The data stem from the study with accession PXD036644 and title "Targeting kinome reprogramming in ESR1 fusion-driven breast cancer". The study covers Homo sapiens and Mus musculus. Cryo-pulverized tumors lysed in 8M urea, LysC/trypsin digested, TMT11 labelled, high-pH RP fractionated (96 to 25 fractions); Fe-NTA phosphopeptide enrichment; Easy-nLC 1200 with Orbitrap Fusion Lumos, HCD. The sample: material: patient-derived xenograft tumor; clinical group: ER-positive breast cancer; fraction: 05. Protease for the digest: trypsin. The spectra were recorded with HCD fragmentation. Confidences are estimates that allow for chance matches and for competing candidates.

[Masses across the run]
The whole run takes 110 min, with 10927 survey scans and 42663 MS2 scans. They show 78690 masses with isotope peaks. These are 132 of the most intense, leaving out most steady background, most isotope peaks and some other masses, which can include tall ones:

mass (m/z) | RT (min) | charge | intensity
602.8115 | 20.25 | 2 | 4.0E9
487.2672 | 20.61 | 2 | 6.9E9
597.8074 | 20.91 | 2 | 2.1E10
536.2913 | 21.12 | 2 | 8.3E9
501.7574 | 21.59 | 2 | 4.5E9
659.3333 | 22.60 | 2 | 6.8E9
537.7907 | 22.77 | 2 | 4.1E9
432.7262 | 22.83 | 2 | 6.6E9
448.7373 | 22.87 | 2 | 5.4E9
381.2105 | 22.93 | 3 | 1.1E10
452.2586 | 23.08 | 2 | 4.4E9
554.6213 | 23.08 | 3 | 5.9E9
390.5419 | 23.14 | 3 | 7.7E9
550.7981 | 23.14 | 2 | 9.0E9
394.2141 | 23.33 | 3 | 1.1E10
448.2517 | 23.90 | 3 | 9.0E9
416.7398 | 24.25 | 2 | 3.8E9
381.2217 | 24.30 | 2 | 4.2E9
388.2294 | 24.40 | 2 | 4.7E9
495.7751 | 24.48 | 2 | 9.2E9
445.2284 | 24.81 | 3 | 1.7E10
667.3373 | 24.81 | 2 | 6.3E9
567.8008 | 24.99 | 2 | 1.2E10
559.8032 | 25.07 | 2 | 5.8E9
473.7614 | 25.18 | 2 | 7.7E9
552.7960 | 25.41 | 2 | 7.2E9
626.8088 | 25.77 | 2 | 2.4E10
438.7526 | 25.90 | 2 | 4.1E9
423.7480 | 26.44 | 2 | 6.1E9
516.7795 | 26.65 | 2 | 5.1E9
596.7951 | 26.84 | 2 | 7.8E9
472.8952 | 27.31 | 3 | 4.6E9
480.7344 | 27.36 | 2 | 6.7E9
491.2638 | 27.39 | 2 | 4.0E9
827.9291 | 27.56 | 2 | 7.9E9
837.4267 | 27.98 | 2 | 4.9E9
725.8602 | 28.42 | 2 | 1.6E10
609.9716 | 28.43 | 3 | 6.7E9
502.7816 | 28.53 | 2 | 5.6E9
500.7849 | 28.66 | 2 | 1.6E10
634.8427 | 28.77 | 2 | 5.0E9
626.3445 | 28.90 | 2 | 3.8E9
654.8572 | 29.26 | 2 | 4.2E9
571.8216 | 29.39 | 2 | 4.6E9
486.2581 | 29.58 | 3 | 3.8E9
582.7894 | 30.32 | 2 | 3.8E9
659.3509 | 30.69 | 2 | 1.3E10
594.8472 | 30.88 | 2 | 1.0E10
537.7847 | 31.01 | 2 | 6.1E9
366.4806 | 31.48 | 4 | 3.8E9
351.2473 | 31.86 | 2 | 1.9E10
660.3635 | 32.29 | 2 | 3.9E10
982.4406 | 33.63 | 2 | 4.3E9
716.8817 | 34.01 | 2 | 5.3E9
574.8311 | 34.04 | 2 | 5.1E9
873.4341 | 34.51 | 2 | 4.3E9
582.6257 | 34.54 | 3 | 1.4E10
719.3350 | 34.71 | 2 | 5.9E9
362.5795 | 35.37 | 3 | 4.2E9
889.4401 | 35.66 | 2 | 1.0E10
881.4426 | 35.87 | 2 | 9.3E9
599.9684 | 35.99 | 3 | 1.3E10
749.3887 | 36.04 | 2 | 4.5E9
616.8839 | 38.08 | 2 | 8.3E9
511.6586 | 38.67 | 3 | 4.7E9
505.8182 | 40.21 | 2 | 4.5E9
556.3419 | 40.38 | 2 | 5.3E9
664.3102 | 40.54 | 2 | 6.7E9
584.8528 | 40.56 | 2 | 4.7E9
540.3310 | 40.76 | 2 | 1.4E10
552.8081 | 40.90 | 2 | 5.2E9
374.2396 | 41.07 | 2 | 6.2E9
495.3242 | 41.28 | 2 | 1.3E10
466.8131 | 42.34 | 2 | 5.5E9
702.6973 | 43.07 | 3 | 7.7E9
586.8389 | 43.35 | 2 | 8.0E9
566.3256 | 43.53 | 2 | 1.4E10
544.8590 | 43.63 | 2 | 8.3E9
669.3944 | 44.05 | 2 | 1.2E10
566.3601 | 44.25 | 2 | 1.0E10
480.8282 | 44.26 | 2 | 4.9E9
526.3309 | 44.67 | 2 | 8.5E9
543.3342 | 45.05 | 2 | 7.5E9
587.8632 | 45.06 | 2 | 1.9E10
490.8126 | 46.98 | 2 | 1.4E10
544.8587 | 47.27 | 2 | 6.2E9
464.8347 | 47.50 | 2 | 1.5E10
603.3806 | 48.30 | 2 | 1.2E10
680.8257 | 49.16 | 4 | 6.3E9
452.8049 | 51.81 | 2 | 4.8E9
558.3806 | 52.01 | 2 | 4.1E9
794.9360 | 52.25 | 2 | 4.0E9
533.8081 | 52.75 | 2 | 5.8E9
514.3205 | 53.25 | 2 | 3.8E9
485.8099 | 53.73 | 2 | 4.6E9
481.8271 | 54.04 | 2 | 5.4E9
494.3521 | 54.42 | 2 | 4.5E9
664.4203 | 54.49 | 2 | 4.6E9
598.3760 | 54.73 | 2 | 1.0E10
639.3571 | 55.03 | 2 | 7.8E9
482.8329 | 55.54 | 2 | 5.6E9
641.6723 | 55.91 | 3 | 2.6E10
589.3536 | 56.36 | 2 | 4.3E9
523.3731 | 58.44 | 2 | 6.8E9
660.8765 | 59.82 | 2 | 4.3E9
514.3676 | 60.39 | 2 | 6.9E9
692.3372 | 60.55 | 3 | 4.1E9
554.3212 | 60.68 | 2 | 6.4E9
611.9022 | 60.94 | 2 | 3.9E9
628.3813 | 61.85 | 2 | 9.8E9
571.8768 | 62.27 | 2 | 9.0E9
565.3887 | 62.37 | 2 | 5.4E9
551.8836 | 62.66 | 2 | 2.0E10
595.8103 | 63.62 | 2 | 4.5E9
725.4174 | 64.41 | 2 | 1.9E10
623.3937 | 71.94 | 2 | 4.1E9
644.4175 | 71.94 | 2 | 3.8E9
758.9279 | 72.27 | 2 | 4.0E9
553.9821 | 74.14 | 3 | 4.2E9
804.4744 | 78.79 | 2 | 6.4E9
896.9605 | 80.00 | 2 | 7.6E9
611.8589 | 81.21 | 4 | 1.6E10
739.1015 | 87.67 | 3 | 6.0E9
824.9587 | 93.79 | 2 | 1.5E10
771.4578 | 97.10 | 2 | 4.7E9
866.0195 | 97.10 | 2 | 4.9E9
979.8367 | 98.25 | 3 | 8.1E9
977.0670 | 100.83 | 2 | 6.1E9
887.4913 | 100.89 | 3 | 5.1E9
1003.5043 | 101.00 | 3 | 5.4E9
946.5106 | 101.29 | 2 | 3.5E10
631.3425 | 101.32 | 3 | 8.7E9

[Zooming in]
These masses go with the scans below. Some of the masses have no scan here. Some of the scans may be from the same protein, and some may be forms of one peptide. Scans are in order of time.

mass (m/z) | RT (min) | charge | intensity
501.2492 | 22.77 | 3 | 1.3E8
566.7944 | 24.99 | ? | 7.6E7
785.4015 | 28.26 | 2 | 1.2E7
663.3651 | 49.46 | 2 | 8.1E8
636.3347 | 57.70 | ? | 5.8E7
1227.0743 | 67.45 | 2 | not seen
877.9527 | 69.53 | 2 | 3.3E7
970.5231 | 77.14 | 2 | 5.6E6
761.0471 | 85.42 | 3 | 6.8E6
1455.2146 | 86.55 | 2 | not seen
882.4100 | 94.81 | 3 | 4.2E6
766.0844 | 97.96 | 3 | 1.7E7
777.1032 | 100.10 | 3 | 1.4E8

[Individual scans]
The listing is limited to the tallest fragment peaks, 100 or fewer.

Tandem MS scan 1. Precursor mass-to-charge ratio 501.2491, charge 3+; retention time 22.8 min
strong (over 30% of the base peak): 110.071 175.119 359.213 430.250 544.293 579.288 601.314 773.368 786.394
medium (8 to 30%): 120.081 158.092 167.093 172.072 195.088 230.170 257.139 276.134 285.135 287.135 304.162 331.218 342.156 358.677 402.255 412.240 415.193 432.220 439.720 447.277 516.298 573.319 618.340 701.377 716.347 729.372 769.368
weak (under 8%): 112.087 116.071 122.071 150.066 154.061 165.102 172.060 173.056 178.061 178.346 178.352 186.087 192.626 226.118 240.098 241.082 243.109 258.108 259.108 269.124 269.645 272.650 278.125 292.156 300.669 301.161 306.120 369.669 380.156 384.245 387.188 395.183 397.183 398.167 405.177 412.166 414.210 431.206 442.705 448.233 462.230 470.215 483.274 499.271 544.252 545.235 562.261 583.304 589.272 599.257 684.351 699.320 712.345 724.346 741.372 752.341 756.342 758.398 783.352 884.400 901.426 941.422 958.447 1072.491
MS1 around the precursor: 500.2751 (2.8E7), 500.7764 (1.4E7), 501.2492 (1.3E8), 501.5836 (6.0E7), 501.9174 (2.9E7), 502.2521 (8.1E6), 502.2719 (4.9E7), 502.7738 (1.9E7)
Putative IDs: {"(+229.16)-EANGQGHFQER": "99%"}
Source protein: DENN domain-containing protein 2D (DENND2D, Q9H6A0)
Peak identities:
y1: 175.119
y2: 304.162
y3: 432.220
y4: 579.288
y5: 716.347
y5^2+: 358.677
y6: 773.368
y6^2+: 387.188
y7: 901.426
y8: 958.447
y9: 1072.491
b1: 359.213
b2: 430.250
b3: 544.293
b4: 601.314
b5: 729.372
b6: 786.394
b7^2+: 462.230
y1-NH3: 158.092
y2-NH3: 287.135
y3-H2O: 414.210
y3-NH3: 415.193
y4-NH3: 562.261
y5-NH3: 699.320
y6-NH3: 756.342
y7-NH3: 884.400
y7-NH3^2+: 442.705
y8-NH3: 941.422
b2-H2O: 412.240
b4-H2O: 583.304
b5-NH3: 712.345
b6-NH3: 769.368
a1: 331.218
a2: 402.255
a3: 516.298
a4: 573.319
a5: 701.377
a6: 758.398
int(GH-CO): 167.093
int(NG): 172.072
int(AN): 186.087
int(GH): 195.088
int(QE-H2O): 240.098
int(ANG): 243.109
int(HF-CO): 257.139
int(QE): 258.108
int(FQ): 276.134
int(HF): 285.135
int(GHF): 342.156
int(FQE): 405.177
int(QGHF): 470.215
imm H: 110.071
imm R-NH3: 112.087
imm F: 120.081
whole tag: 230.170

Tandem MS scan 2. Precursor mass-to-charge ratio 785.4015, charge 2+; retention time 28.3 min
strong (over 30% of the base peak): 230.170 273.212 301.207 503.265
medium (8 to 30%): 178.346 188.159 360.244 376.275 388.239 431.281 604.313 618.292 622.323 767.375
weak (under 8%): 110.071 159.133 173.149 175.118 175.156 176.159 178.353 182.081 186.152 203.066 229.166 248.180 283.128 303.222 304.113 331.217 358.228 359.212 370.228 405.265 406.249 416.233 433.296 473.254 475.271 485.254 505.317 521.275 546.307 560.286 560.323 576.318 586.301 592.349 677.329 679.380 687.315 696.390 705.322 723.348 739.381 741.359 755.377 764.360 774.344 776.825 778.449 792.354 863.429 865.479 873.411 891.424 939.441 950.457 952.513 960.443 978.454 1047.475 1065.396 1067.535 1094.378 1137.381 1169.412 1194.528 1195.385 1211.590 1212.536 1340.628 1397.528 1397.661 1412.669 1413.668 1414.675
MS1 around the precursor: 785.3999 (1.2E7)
Putative IDs: {"(+229.16)-EGSDSSVSSEK(+229.16)": "99%"}
Source protein: Nuclear protein MDM1 (MDM1, Q8TC05)
Peak identities:
y1: 376.275
y2: 505.317
y3: 592.349
y4: 679.380
y5: 778.449
y6: 865.479
y7: 952.513
y8: 1067.535
y10: 1211.590
b1: 359.212
b2: 416.233
b3: 503.265
b4: 618.292
b5: 705.322
b6: 792.354
b7: 891.424
b8: 978.454
b10: 1194.528
b3-H2O: 485.254
b5-H2O: 687.315
b6-H2O: 774.344
b7-H2O: 873.411
b8-H2O: 960.443
b9-H2O: 1047.475
a1: 331.217
a2: 388.239
a3: 475.271
a5: 677.329
a6: 764.360
a7: 863.429
a8: 950.457
int(SSE): 304.113
whole tag: 230.170

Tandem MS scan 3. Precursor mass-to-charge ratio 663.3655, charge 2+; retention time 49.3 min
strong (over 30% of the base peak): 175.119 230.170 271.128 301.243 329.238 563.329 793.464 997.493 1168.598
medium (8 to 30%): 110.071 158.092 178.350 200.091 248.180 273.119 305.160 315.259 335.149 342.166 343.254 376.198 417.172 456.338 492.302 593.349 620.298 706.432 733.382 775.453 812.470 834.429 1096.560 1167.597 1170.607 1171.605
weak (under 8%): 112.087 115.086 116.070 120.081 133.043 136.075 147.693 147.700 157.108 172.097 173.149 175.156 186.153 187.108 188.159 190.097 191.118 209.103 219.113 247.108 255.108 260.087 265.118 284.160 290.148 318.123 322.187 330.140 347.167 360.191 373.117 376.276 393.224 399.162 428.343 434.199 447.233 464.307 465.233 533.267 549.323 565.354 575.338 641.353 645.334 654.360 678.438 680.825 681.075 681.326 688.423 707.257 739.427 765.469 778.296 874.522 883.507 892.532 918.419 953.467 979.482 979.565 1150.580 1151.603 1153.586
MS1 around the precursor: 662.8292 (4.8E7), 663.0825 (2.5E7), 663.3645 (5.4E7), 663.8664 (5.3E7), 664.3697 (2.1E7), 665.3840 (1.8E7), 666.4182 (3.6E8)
Putative IDs: {"(+229.16)-VYTLSVSGDR": "99%"}
Source protein: Mitotic checkpoint protein BUB3 (BUB3, O43684)
Peak identities:
y1: 175.119
y2: 290.148
y3: 347.167
y4: 434.199
y5: 533.267
y6: 620.298
y7: 733.382
y8: 834.429
y9: 997.493
b1: 329.238
b2: 492.302
b3: 593.349
b4: 706.432
b5: 793.464
b6: 892.532
b7: 979.565
b9: 1151.603
y1-H2O: 157.108
y1-NH3: 158.092
y2-NH3: 273.119
y3-NH3: 330.140
y4-NH3: 417.172
y9-H2O: 979.482
b3-H2O: 575.338
b4-H2O: 688.423
b5-H2O: 775.453
b6-H2O: 874.522
a1: 301.243
a2: 464.307
a3: 565.354
a4: 678.438
a5: 765.469
p-H2O^2+: 654.360
int(SV): 187.108
int(YT-H2O): 247.108
int(SGD): 260.087
int(YT): 265.118
int(YTLS): 465.233
imm R-NH3: 112.087
imm Y: 136.075
whole tag: 230.170

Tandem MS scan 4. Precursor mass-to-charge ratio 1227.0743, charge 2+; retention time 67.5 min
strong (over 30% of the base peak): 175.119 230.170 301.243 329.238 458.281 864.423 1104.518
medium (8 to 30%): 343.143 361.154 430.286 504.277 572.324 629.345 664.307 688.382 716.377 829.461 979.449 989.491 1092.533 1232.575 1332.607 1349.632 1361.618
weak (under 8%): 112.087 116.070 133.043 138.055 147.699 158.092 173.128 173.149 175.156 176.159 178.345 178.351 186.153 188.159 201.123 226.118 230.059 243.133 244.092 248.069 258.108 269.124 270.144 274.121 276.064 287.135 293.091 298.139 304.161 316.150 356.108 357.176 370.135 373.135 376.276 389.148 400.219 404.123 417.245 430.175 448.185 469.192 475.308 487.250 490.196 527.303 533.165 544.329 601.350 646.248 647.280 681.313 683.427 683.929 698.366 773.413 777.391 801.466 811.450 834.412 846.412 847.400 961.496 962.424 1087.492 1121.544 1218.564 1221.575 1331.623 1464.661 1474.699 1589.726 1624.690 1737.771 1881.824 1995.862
Putative IDs: {"(+229.16)-VENGSLC(+57.02)DQEIDSIC(+57.02)SIER": "99%"}
Source protein: Phosphatidylinositol 3,4,5-trisphosphate 3-phosphatase and dual-specificity protein phosphatase PTEN (PTEN, P60484)
Peak identities:
y1: 175.119
y2: 304.161
y3: 417.245
y4: 504.277
y5: 664.307
y6: 777.391
y7: 864.423
y8: 979.449
y9: 1092.533
y10: 1221.575
y11: 1349.632
y12: 1464.661
y13: 1624.690
y14: 1737.771
y16: 1881.824
y17: 1995.862
b1: 329.238
b2: 458.281
b3: 572.324
b4: 629.345
b5: 716.377
b6: 829.461
b7: 989.491
b8: 1104.518
b9: 1232.575
b10: 1361.618
b11: 1474.699
b12: 1589.726
y1-NH3: 158.092
y2-NH3: 287.135
y3-NH3: 400.219
y4-NH3: 487.250
y5-NH3: 647.280
y7-H2O: 846.412
y7-NH3: 847.400
y8-NH3: 962.424
y11-H2O: 1331.623
y11-NH3: 1332.607
b5-H2O: 698.366
b6-H2O: 811.450
b8-NH3: 1087.492
a1: 301.243
a2: 430.286
a3: 544.329
a4: 601.350
a5: 688.382
a6: 801.466
a7: 961.496
p-NH3^2+: 1218.564
int(SL-CO): 173.128
int(SL): 201.123
int(C(+57.02)S-H2O): 230.059
int(EI): 243.133
int(EN): 244.092
int(C(+57.02)S): 248.069
int(QE): 258.108
int(LC(+57.02)): 274.121
int(C(+57.02)D): 276.064
int(IDS-H2O): 298.139
int(IDS): 316.150
int(SLC(+57.02)-H2O): 343.143
int(SLC(+57.02)): 361.154
int(DQE): 373.135
int(LC(+57.02)D): 389.148
int(C(+57.02)DQ): 404.123
int(SIC(+57.02)S): 448.185
int(C(+57.02)SIE): 490.196
int(C(+57.02)DQE): 533.165
imm R-NH3: 112.087
imm C(cam): 133.043
whole tag: 230.170

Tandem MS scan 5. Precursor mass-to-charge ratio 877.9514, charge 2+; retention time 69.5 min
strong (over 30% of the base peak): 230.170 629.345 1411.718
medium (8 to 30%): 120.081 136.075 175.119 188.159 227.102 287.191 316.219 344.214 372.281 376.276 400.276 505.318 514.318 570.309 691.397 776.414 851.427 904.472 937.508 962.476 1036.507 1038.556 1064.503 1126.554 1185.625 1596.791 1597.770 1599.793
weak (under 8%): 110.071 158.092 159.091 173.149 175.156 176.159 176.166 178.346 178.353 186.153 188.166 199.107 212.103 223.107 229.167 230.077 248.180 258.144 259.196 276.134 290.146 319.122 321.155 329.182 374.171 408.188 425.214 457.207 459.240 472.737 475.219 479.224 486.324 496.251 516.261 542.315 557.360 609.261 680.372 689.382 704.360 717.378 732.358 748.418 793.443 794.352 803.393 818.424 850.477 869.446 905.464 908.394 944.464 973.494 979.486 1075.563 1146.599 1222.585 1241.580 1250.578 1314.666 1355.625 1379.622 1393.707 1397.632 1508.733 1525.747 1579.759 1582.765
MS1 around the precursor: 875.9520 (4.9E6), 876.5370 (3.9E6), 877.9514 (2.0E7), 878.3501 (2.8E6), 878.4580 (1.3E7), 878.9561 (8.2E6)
Putative IDs: {"(+229.16)-GLNDFQC(+57.02)WEK(+229.16)": "99%"}
Source protein: DNA replication complex GINS protein PSF3 (GINS3, Q9BRX5)
Peak identities:
y1: 376.276
y2: 505.318
y3: 691.397
y4: 851.427
y5: 979.486
y6: 1126.554
y7: 1241.580
y8: 1355.625
b1: 287.191
b2: 400.276
b3: 514.318
b4: 629.345
b5: 776.414
b6: 904.472
b7: 1064.503
b8: 1250.578
b9: 1379.622
a1: 259.196
a2: 372.281
a3: 486.324
a5: 748.418
a7: 1036.507
a8: 1222.585
imm F: 120.081
imm W: 159.091
whole tag: 230.170
Apparently also in the isolation window: (+229.16)-NPEFTSGLAIASYR (2+), giving y1 175.119, y3 425.214, y4 496.251, b3 570.309, y6 680.372, b4 717.378, b5 818.424, y8 850.477, y9 937.508, b7 962.476, y10 1038.556, b8 1075.563, b9 1146.599, y11 1185.625, y12 1314.666, y13 1411.718

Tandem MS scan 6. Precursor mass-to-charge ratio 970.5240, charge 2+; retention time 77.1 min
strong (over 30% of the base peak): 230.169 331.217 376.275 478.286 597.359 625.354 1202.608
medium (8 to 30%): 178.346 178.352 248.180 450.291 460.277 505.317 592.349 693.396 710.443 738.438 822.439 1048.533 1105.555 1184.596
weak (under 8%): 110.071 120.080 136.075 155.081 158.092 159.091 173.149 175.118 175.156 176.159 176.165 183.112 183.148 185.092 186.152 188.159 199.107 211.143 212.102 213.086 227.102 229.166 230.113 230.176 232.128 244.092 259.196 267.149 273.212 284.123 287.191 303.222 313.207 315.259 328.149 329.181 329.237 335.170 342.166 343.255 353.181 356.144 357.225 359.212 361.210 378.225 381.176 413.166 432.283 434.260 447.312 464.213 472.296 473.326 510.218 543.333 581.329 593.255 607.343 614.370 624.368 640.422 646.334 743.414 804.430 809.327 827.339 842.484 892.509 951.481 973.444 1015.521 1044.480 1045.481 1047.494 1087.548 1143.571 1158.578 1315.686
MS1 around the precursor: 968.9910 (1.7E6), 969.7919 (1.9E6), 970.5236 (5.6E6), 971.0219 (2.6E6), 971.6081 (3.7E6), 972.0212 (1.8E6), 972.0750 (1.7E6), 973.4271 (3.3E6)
Putative IDs: {"(+229.16)-TFFIPGPEETSEK(+229.16)": "99%"}
Source protein: Phosphatidylinositol 3,4,5-trisphosphate 3-phosphatase and dual-specificity protein phosphatase PTEN (PTEN, P60484)
Peak identities:
y1: 376.275
y2: 505.317
y3: 592.349
y4: 693.396
y5: 822.439
y6: 951.481
y7: 1048.533
y8: 1105.555
y9: 1202.608
y10: 1315.686
b1: 331.217
b2: 478.286
b3: 625.354
b4: 738.438
b6: 892.509
y5-H2O: 804.430
y8-H2O: 1087.548
y9-H2O: 1184.596
b2-H2O: 460.277
b3-H2O: 607.343
a1: 303.222
a2: 450.291
a3: 597.359
a4: 710.443
int(PG): 155.081
int(IP-CO): 183.148
int(PE-CO): 199.107
int(IP): 211.143
int(PE): 227.102
int(GPE): 284.123
int(PEE): 356.144
int(PGPE): 381.176
int(GPEE): 413.166
int(PGPEE): 510.218
imm F: 120.080
whole tag: 230.169

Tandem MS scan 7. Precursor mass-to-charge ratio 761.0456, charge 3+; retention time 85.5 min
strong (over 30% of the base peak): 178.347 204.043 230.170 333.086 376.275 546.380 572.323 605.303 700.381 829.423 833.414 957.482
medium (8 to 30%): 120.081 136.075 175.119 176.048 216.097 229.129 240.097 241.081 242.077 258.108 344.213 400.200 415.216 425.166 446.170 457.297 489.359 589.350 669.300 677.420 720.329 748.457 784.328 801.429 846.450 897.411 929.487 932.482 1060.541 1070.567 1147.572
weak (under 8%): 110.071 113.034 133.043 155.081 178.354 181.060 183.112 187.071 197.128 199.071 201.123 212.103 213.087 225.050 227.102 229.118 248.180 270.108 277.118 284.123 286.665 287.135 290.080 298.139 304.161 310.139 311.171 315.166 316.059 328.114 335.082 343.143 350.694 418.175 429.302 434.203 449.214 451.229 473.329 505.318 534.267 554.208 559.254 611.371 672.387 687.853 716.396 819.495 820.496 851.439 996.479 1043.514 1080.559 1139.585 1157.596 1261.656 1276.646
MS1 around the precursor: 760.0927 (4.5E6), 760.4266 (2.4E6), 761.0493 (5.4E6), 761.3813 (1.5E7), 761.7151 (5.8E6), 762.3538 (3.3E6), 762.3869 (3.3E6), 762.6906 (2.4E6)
Putative IDs: {"(+229.16)-NLDQEQLSQVLDAM(+15.99)FER": "99%"}
Source protein: cAMP-dependent protein kinase type II-alpha regulatory subunit (PRKAR2A, P13861)
Peak identities:
y1: 175.119
y2: 304.161
y3: 451.229
y5: 669.300
y6: 784.328
y7: 897.411
y7^2+: 449.214
y8: 996.479
b1: 344.213
b2: 457.297
b3: 572.323
b4: 700.381
b5: 829.423
b6: 957.482
b7: 1070.567
b8: 1157.596
y2-NH3: 287.135
y3-NH3: 434.203
y4-CH4SO: 534.267
y5-CH4SO: 605.303
y6-CH4SO: 720.329
y7-CH4SO: 833.414
y8-CH4SO: 932.482
y9-CH4SO: 1060.541
y10-CH4SO: 1147.572
b8-H2O: 1139.585
a2: 429.302
a4: 672.387
a5: 801.429
a6: 929.487
int(SQV): 315.166
imm F: 120.081
whole tag: 230.170

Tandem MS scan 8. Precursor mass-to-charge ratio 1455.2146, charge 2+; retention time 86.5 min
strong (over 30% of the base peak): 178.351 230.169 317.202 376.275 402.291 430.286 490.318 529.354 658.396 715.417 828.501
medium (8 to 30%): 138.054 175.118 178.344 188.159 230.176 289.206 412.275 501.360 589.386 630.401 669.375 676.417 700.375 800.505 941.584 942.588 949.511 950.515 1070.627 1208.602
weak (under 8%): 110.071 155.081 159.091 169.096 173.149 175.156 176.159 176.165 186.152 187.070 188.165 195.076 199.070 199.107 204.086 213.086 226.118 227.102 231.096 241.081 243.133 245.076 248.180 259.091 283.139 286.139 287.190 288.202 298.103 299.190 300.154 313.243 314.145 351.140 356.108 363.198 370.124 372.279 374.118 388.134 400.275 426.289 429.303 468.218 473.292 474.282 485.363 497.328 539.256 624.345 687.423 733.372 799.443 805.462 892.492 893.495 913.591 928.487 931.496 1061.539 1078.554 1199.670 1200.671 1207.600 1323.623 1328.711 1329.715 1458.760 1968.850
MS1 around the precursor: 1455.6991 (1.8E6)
Putative IDs: {"(+229.16)-SIVEGIIEEEEEDEEGSESVNK(+229.16) as its M+1 isotope": "99%"}
Source protein: Protein phosphatase methylesterase 1 (Ppme1, Q8BVQ5, Mus musculus)
Peak identities:
y1: 376.275
y2: 490.318
y3: 589.386
y4: 676.417
y5: 805.462
y6: 892.492
y7: 949.511
y8: 1078.554
y9: 1207.600
b1: 317.202
b2: 430.286
b3: 529.354
b4: 658.396
b5: 715.417
b6: 828.501
b7: 941.584
b8: 1070.627
b9: 1199.670
b10: 1328.711
y2-NH3: 473.292
y7-H2O: 931.496
b2-H2O: 412.275
a1: 289.206
a2: 402.291
a3: 501.360
a4: 630.401
a5: 687.423
a6: 800.505
a7: 913.591
int(EG): 187.070
int(EE-CO): 231.096
int(EE-H2O): 241.081
int(IE): 243.133
int(ED): 245.076
int(EE): 259.091
int(VEG): 286.139
int(EGI): 300.154
int(EED-H2O): 356.108
int(EEE-H2O): 370.124
int(EED): 374.118
int(EEE): 388.134
whole tag: 230.169
y6 isotope: 893.495
b7 isotope: 942.588
y7 isotope: 950.515
b9 isotope: 1200.671
y9 isotope: 1208.602
b10 isotope: 1329.715

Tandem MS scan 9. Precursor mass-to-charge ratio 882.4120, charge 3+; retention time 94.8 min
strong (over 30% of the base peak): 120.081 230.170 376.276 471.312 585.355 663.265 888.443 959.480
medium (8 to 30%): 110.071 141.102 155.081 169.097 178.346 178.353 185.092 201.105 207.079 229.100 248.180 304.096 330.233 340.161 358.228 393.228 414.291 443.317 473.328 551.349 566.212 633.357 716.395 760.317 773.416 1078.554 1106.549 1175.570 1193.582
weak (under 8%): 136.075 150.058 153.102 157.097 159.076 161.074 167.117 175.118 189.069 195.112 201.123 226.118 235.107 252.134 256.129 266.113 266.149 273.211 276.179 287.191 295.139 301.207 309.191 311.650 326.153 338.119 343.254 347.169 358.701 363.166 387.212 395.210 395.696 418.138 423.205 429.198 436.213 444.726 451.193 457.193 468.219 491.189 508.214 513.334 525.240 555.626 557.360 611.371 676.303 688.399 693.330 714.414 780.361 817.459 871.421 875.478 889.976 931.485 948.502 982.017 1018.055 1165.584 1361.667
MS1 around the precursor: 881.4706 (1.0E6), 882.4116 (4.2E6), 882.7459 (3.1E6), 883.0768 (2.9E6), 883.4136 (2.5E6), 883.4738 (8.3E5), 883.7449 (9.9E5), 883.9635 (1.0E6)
Putative IDs: {"(+229.16)-GAINMGDAFSPAPAGNQGPPPMMGM": "99%"}
Source protein: Paraspeckle component 1 (PSPC1, Q8WXF1)
Peak identities:
y1: 150.058
y2: 207.079
y3: 338.119
y5: 566.212
y6: 663.265
y7: 760.317
b1: 287.191
b2: 358.228
b3: 471.312
b4: 585.355
b5: 716.395
b6: 773.416
b7: 888.443
b8: 959.480
b9: 1106.549
b10: 1193.582
b12: 1361.667
y2-H2O: 189.069
b7-NH3: 871.421
b10-H2O: 1175.570
a2: 330.233
a3: 443.317
a4: 557.360
a5: 688.399
a8: 931.485
a9: 1078.554
a10: 1165.584
int(PA-CO): 141.102
int(GP): 155.081
int(SP-CO): 157.097
int(PP-CO): 167.117
int(PA): 169.097
int(SP): 185.092
int(PP): 195.112
int(PM-CO): 201.105
int(PAG): 226.118
int(PM): 229.100
int(FS): 235.107
int(GPP): 252.134
int(SPA): 256.129
int(PAP): 266.149
int(MGD): 304.096
int(PPM): 326.153
int(PAGN): 340.161
int(NMGD): 418.138
int(PPPM): 423.205
int(PPMM): 457.193
int(PAGNQ): 468.219
int(PAGNQG): 525.240
imm F: 120.081
whole tag: 230.170

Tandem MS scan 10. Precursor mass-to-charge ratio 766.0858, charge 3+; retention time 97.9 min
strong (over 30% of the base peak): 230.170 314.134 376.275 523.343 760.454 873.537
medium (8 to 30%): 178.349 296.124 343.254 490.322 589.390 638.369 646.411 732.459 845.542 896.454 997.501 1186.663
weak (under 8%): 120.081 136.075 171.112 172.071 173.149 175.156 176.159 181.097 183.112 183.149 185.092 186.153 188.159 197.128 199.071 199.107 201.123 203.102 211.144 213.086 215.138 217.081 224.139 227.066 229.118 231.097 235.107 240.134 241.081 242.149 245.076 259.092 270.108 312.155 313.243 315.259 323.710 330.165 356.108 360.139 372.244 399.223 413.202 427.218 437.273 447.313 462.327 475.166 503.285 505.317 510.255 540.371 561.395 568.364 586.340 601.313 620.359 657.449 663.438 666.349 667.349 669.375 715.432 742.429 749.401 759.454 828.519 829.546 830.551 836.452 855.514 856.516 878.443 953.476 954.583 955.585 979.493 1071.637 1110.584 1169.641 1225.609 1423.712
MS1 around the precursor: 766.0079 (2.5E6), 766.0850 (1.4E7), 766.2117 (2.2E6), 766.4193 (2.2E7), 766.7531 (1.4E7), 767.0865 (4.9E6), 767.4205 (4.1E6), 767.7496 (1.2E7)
Putative IDs: {"(+229.16)-LFVGNLPTDITEEDFK(+229.16)": "99%"}
Source protein: Paraspeckle component 1 (PSPC1, Q8WXF1)
Peak identities:
y1: 376.275
y2: 523.343
y3: 638.369
y5: 896.454
y6: 997.501
y7: 1110.584
y8: 1225.609
y10: 1423.712
b1: 343.254
b2: 490.322
b3: 589.390
b4: 646.411
b5: 760.454
b6: 873.537
b8: 1071.637
b9: 1186.663
y3-H2O: 620.359
y4-H2O: 749.401
y5-H2O: 878.443
y6-H2O: 979.493
b6-NH3: 856.516
b9-NH3: 1169.641
a1: 315.259
a2: 462.327
a3: 561.395
a5: 732.459
a6: 845.542
int(PT-CO): 171.112
int(GN): 172.071
int(PT-H2O): 181.097
int(LP-CO): 183.149
int(IT-H2O): 197.128
int(TD-H2O): 199.071
int(PT): 199.107
int(DI-CO): 201.123
int(TE-CO): 203.102
int(LP): 211.144
int(TE-H2O): 213.086
int(IT): 215.138
int(TD): 217.081
int(ED-H2O): 227.066
int(DI): 229.118
int(TE): 231.097
int(EE-H2O): 241.081
int(ED): 245.076
int(EE): 259.092
int(PTD-H2O): 296.124
int(TDI-H2O): 312.155
int(PTD): 314.134
int(TDI): 330.165
int(TEE): 360.139
int(LPTD): 427.218
int(TEED): 475.166
imm F: 120.081
whole tag: 230.170

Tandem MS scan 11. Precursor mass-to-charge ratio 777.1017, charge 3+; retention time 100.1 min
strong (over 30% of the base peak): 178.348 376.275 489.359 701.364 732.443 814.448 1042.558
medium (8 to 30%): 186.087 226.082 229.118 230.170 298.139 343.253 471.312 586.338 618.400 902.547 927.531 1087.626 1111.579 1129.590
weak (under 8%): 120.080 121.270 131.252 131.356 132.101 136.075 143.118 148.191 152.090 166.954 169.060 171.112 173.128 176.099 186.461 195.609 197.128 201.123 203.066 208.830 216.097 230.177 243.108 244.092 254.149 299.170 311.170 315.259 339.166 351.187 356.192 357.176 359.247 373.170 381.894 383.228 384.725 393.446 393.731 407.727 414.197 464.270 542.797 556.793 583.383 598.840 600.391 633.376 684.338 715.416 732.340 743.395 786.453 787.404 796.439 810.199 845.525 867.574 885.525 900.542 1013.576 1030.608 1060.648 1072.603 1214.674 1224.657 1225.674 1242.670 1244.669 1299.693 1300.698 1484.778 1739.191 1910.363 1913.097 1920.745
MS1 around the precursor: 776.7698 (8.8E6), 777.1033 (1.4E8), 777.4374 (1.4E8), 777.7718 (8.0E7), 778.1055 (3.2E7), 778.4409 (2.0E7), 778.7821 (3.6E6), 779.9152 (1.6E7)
Putative IDs: {"(+229.16)-LQDDILDSLGQGINELK(+229.16)": "99%"}
Source protein: DENN domain-containing protein 2D (DENND2D, Q9H6A0)
Peak identities:
y1: 376.275
y2: 489.359
y3: 618.400
y4: 732.443
y5: 845.525
y6: 902.547
y7: 1030.608
y8: 1087.626
b1: 343.253
b2: 471.312
b3: 586.338
b4: 701.364
b5: 814.448
b6: 927.531
b7: 1042.558
b8: 1129.590
b9: 1242.670
b10: 1299.693
b12: 1484.778
y1-NH3: 359.247
y3-H2O: 600.391
y4-NH3: 715.416
y6-NH3: 885.525
y7-NH3: 1013.576
b4-NH3: 684.338
b5-H2O: 796.439
b8-H2O: 1111.579
b9-H2O: 1224.657
a1: 315.259
a5: 786.453
a9: 1214.674
int(LG-CO): 143.118
int(LG): 171.112
int(SL-CO): 173.128
int(GQ): 186.087
int(SL): 201.123
int(DS): 203.066
int(QD-CO): 216.097
int(DI): 229.118
int(GQG): 243.108
int(QD): 244.092
int(LGQ): 299.170
int(INE-H2O): 339.166
int(LGQG): 356.192
int(INE): 357.176
int(DSLG): 373.170
int(GINE): 414.197
whole tag: 230.170
b10 isotope: 1300.698

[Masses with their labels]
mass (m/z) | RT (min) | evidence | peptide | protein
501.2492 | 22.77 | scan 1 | (+229.16)-EANGQGHFQER | DENND2D
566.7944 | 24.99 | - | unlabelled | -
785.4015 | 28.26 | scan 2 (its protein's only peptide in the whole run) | (+229.16)-EGSDSSVSSEK(+229.16) | MDM1 (rests on one peptide)
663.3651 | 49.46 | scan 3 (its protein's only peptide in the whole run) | (+229.16)-VYTLSVSGDR | BUB3 (rests on one peptide)
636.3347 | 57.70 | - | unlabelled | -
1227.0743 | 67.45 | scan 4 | (+229.16)-VENGSLC(+57.02)DQEIDSIC(+57.02)SIER | PTEN
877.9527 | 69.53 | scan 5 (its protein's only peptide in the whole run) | (+229.16)-GLNDFQC(+57.02)WEK(+229.16) | GINS3 (rests on one peptide)
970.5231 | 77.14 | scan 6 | (+229.16)-TFFIPGPEETSEK(+229.16) | PTEN
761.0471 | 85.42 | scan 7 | (+229.16)-NLDQEQLSQVLDAM(+15.99)FER | PRKAR2A
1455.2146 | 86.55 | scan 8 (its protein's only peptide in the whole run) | (+229.16)-SIVEGIIEEEEEDEEGSESVNK(+229.16) as its M+1 isotope | Ppme1 (rests on one peptide)
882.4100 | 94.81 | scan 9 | (+229.16)-GAINMGDAFSPAPAGNQGPPPMMGM | PSPC1
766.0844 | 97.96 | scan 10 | (+229.16)-LFVGNLPTDITEEDFK(+229.16) | PSPC1
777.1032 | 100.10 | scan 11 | (+229.16)-LQDDILDSLGQGINELK(+229.16) | DENND2D

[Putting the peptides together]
- Scans 1 and 11: 2 peptides of DENN domain-containing protein 2D (DENND2D, Q9H6A0). These scans cover residues 350-366 and 397-407 of its 471 residues.
- Scans 4 and 6: 2 peptides of Phosphatidylinositol 3,4,5-trisphosphate 3-phosphatase and dual-specificity protein phosphatase PTEN (PTEN, P60484). These scans cover residues 277-308 of its 403 residues.
- Scans 9 and 10: 2 peptides of Paraspeckle component 1 (PSPC1, Q8WXF1). These scans cover residues 84-99 and 400-424 of its 523 residues.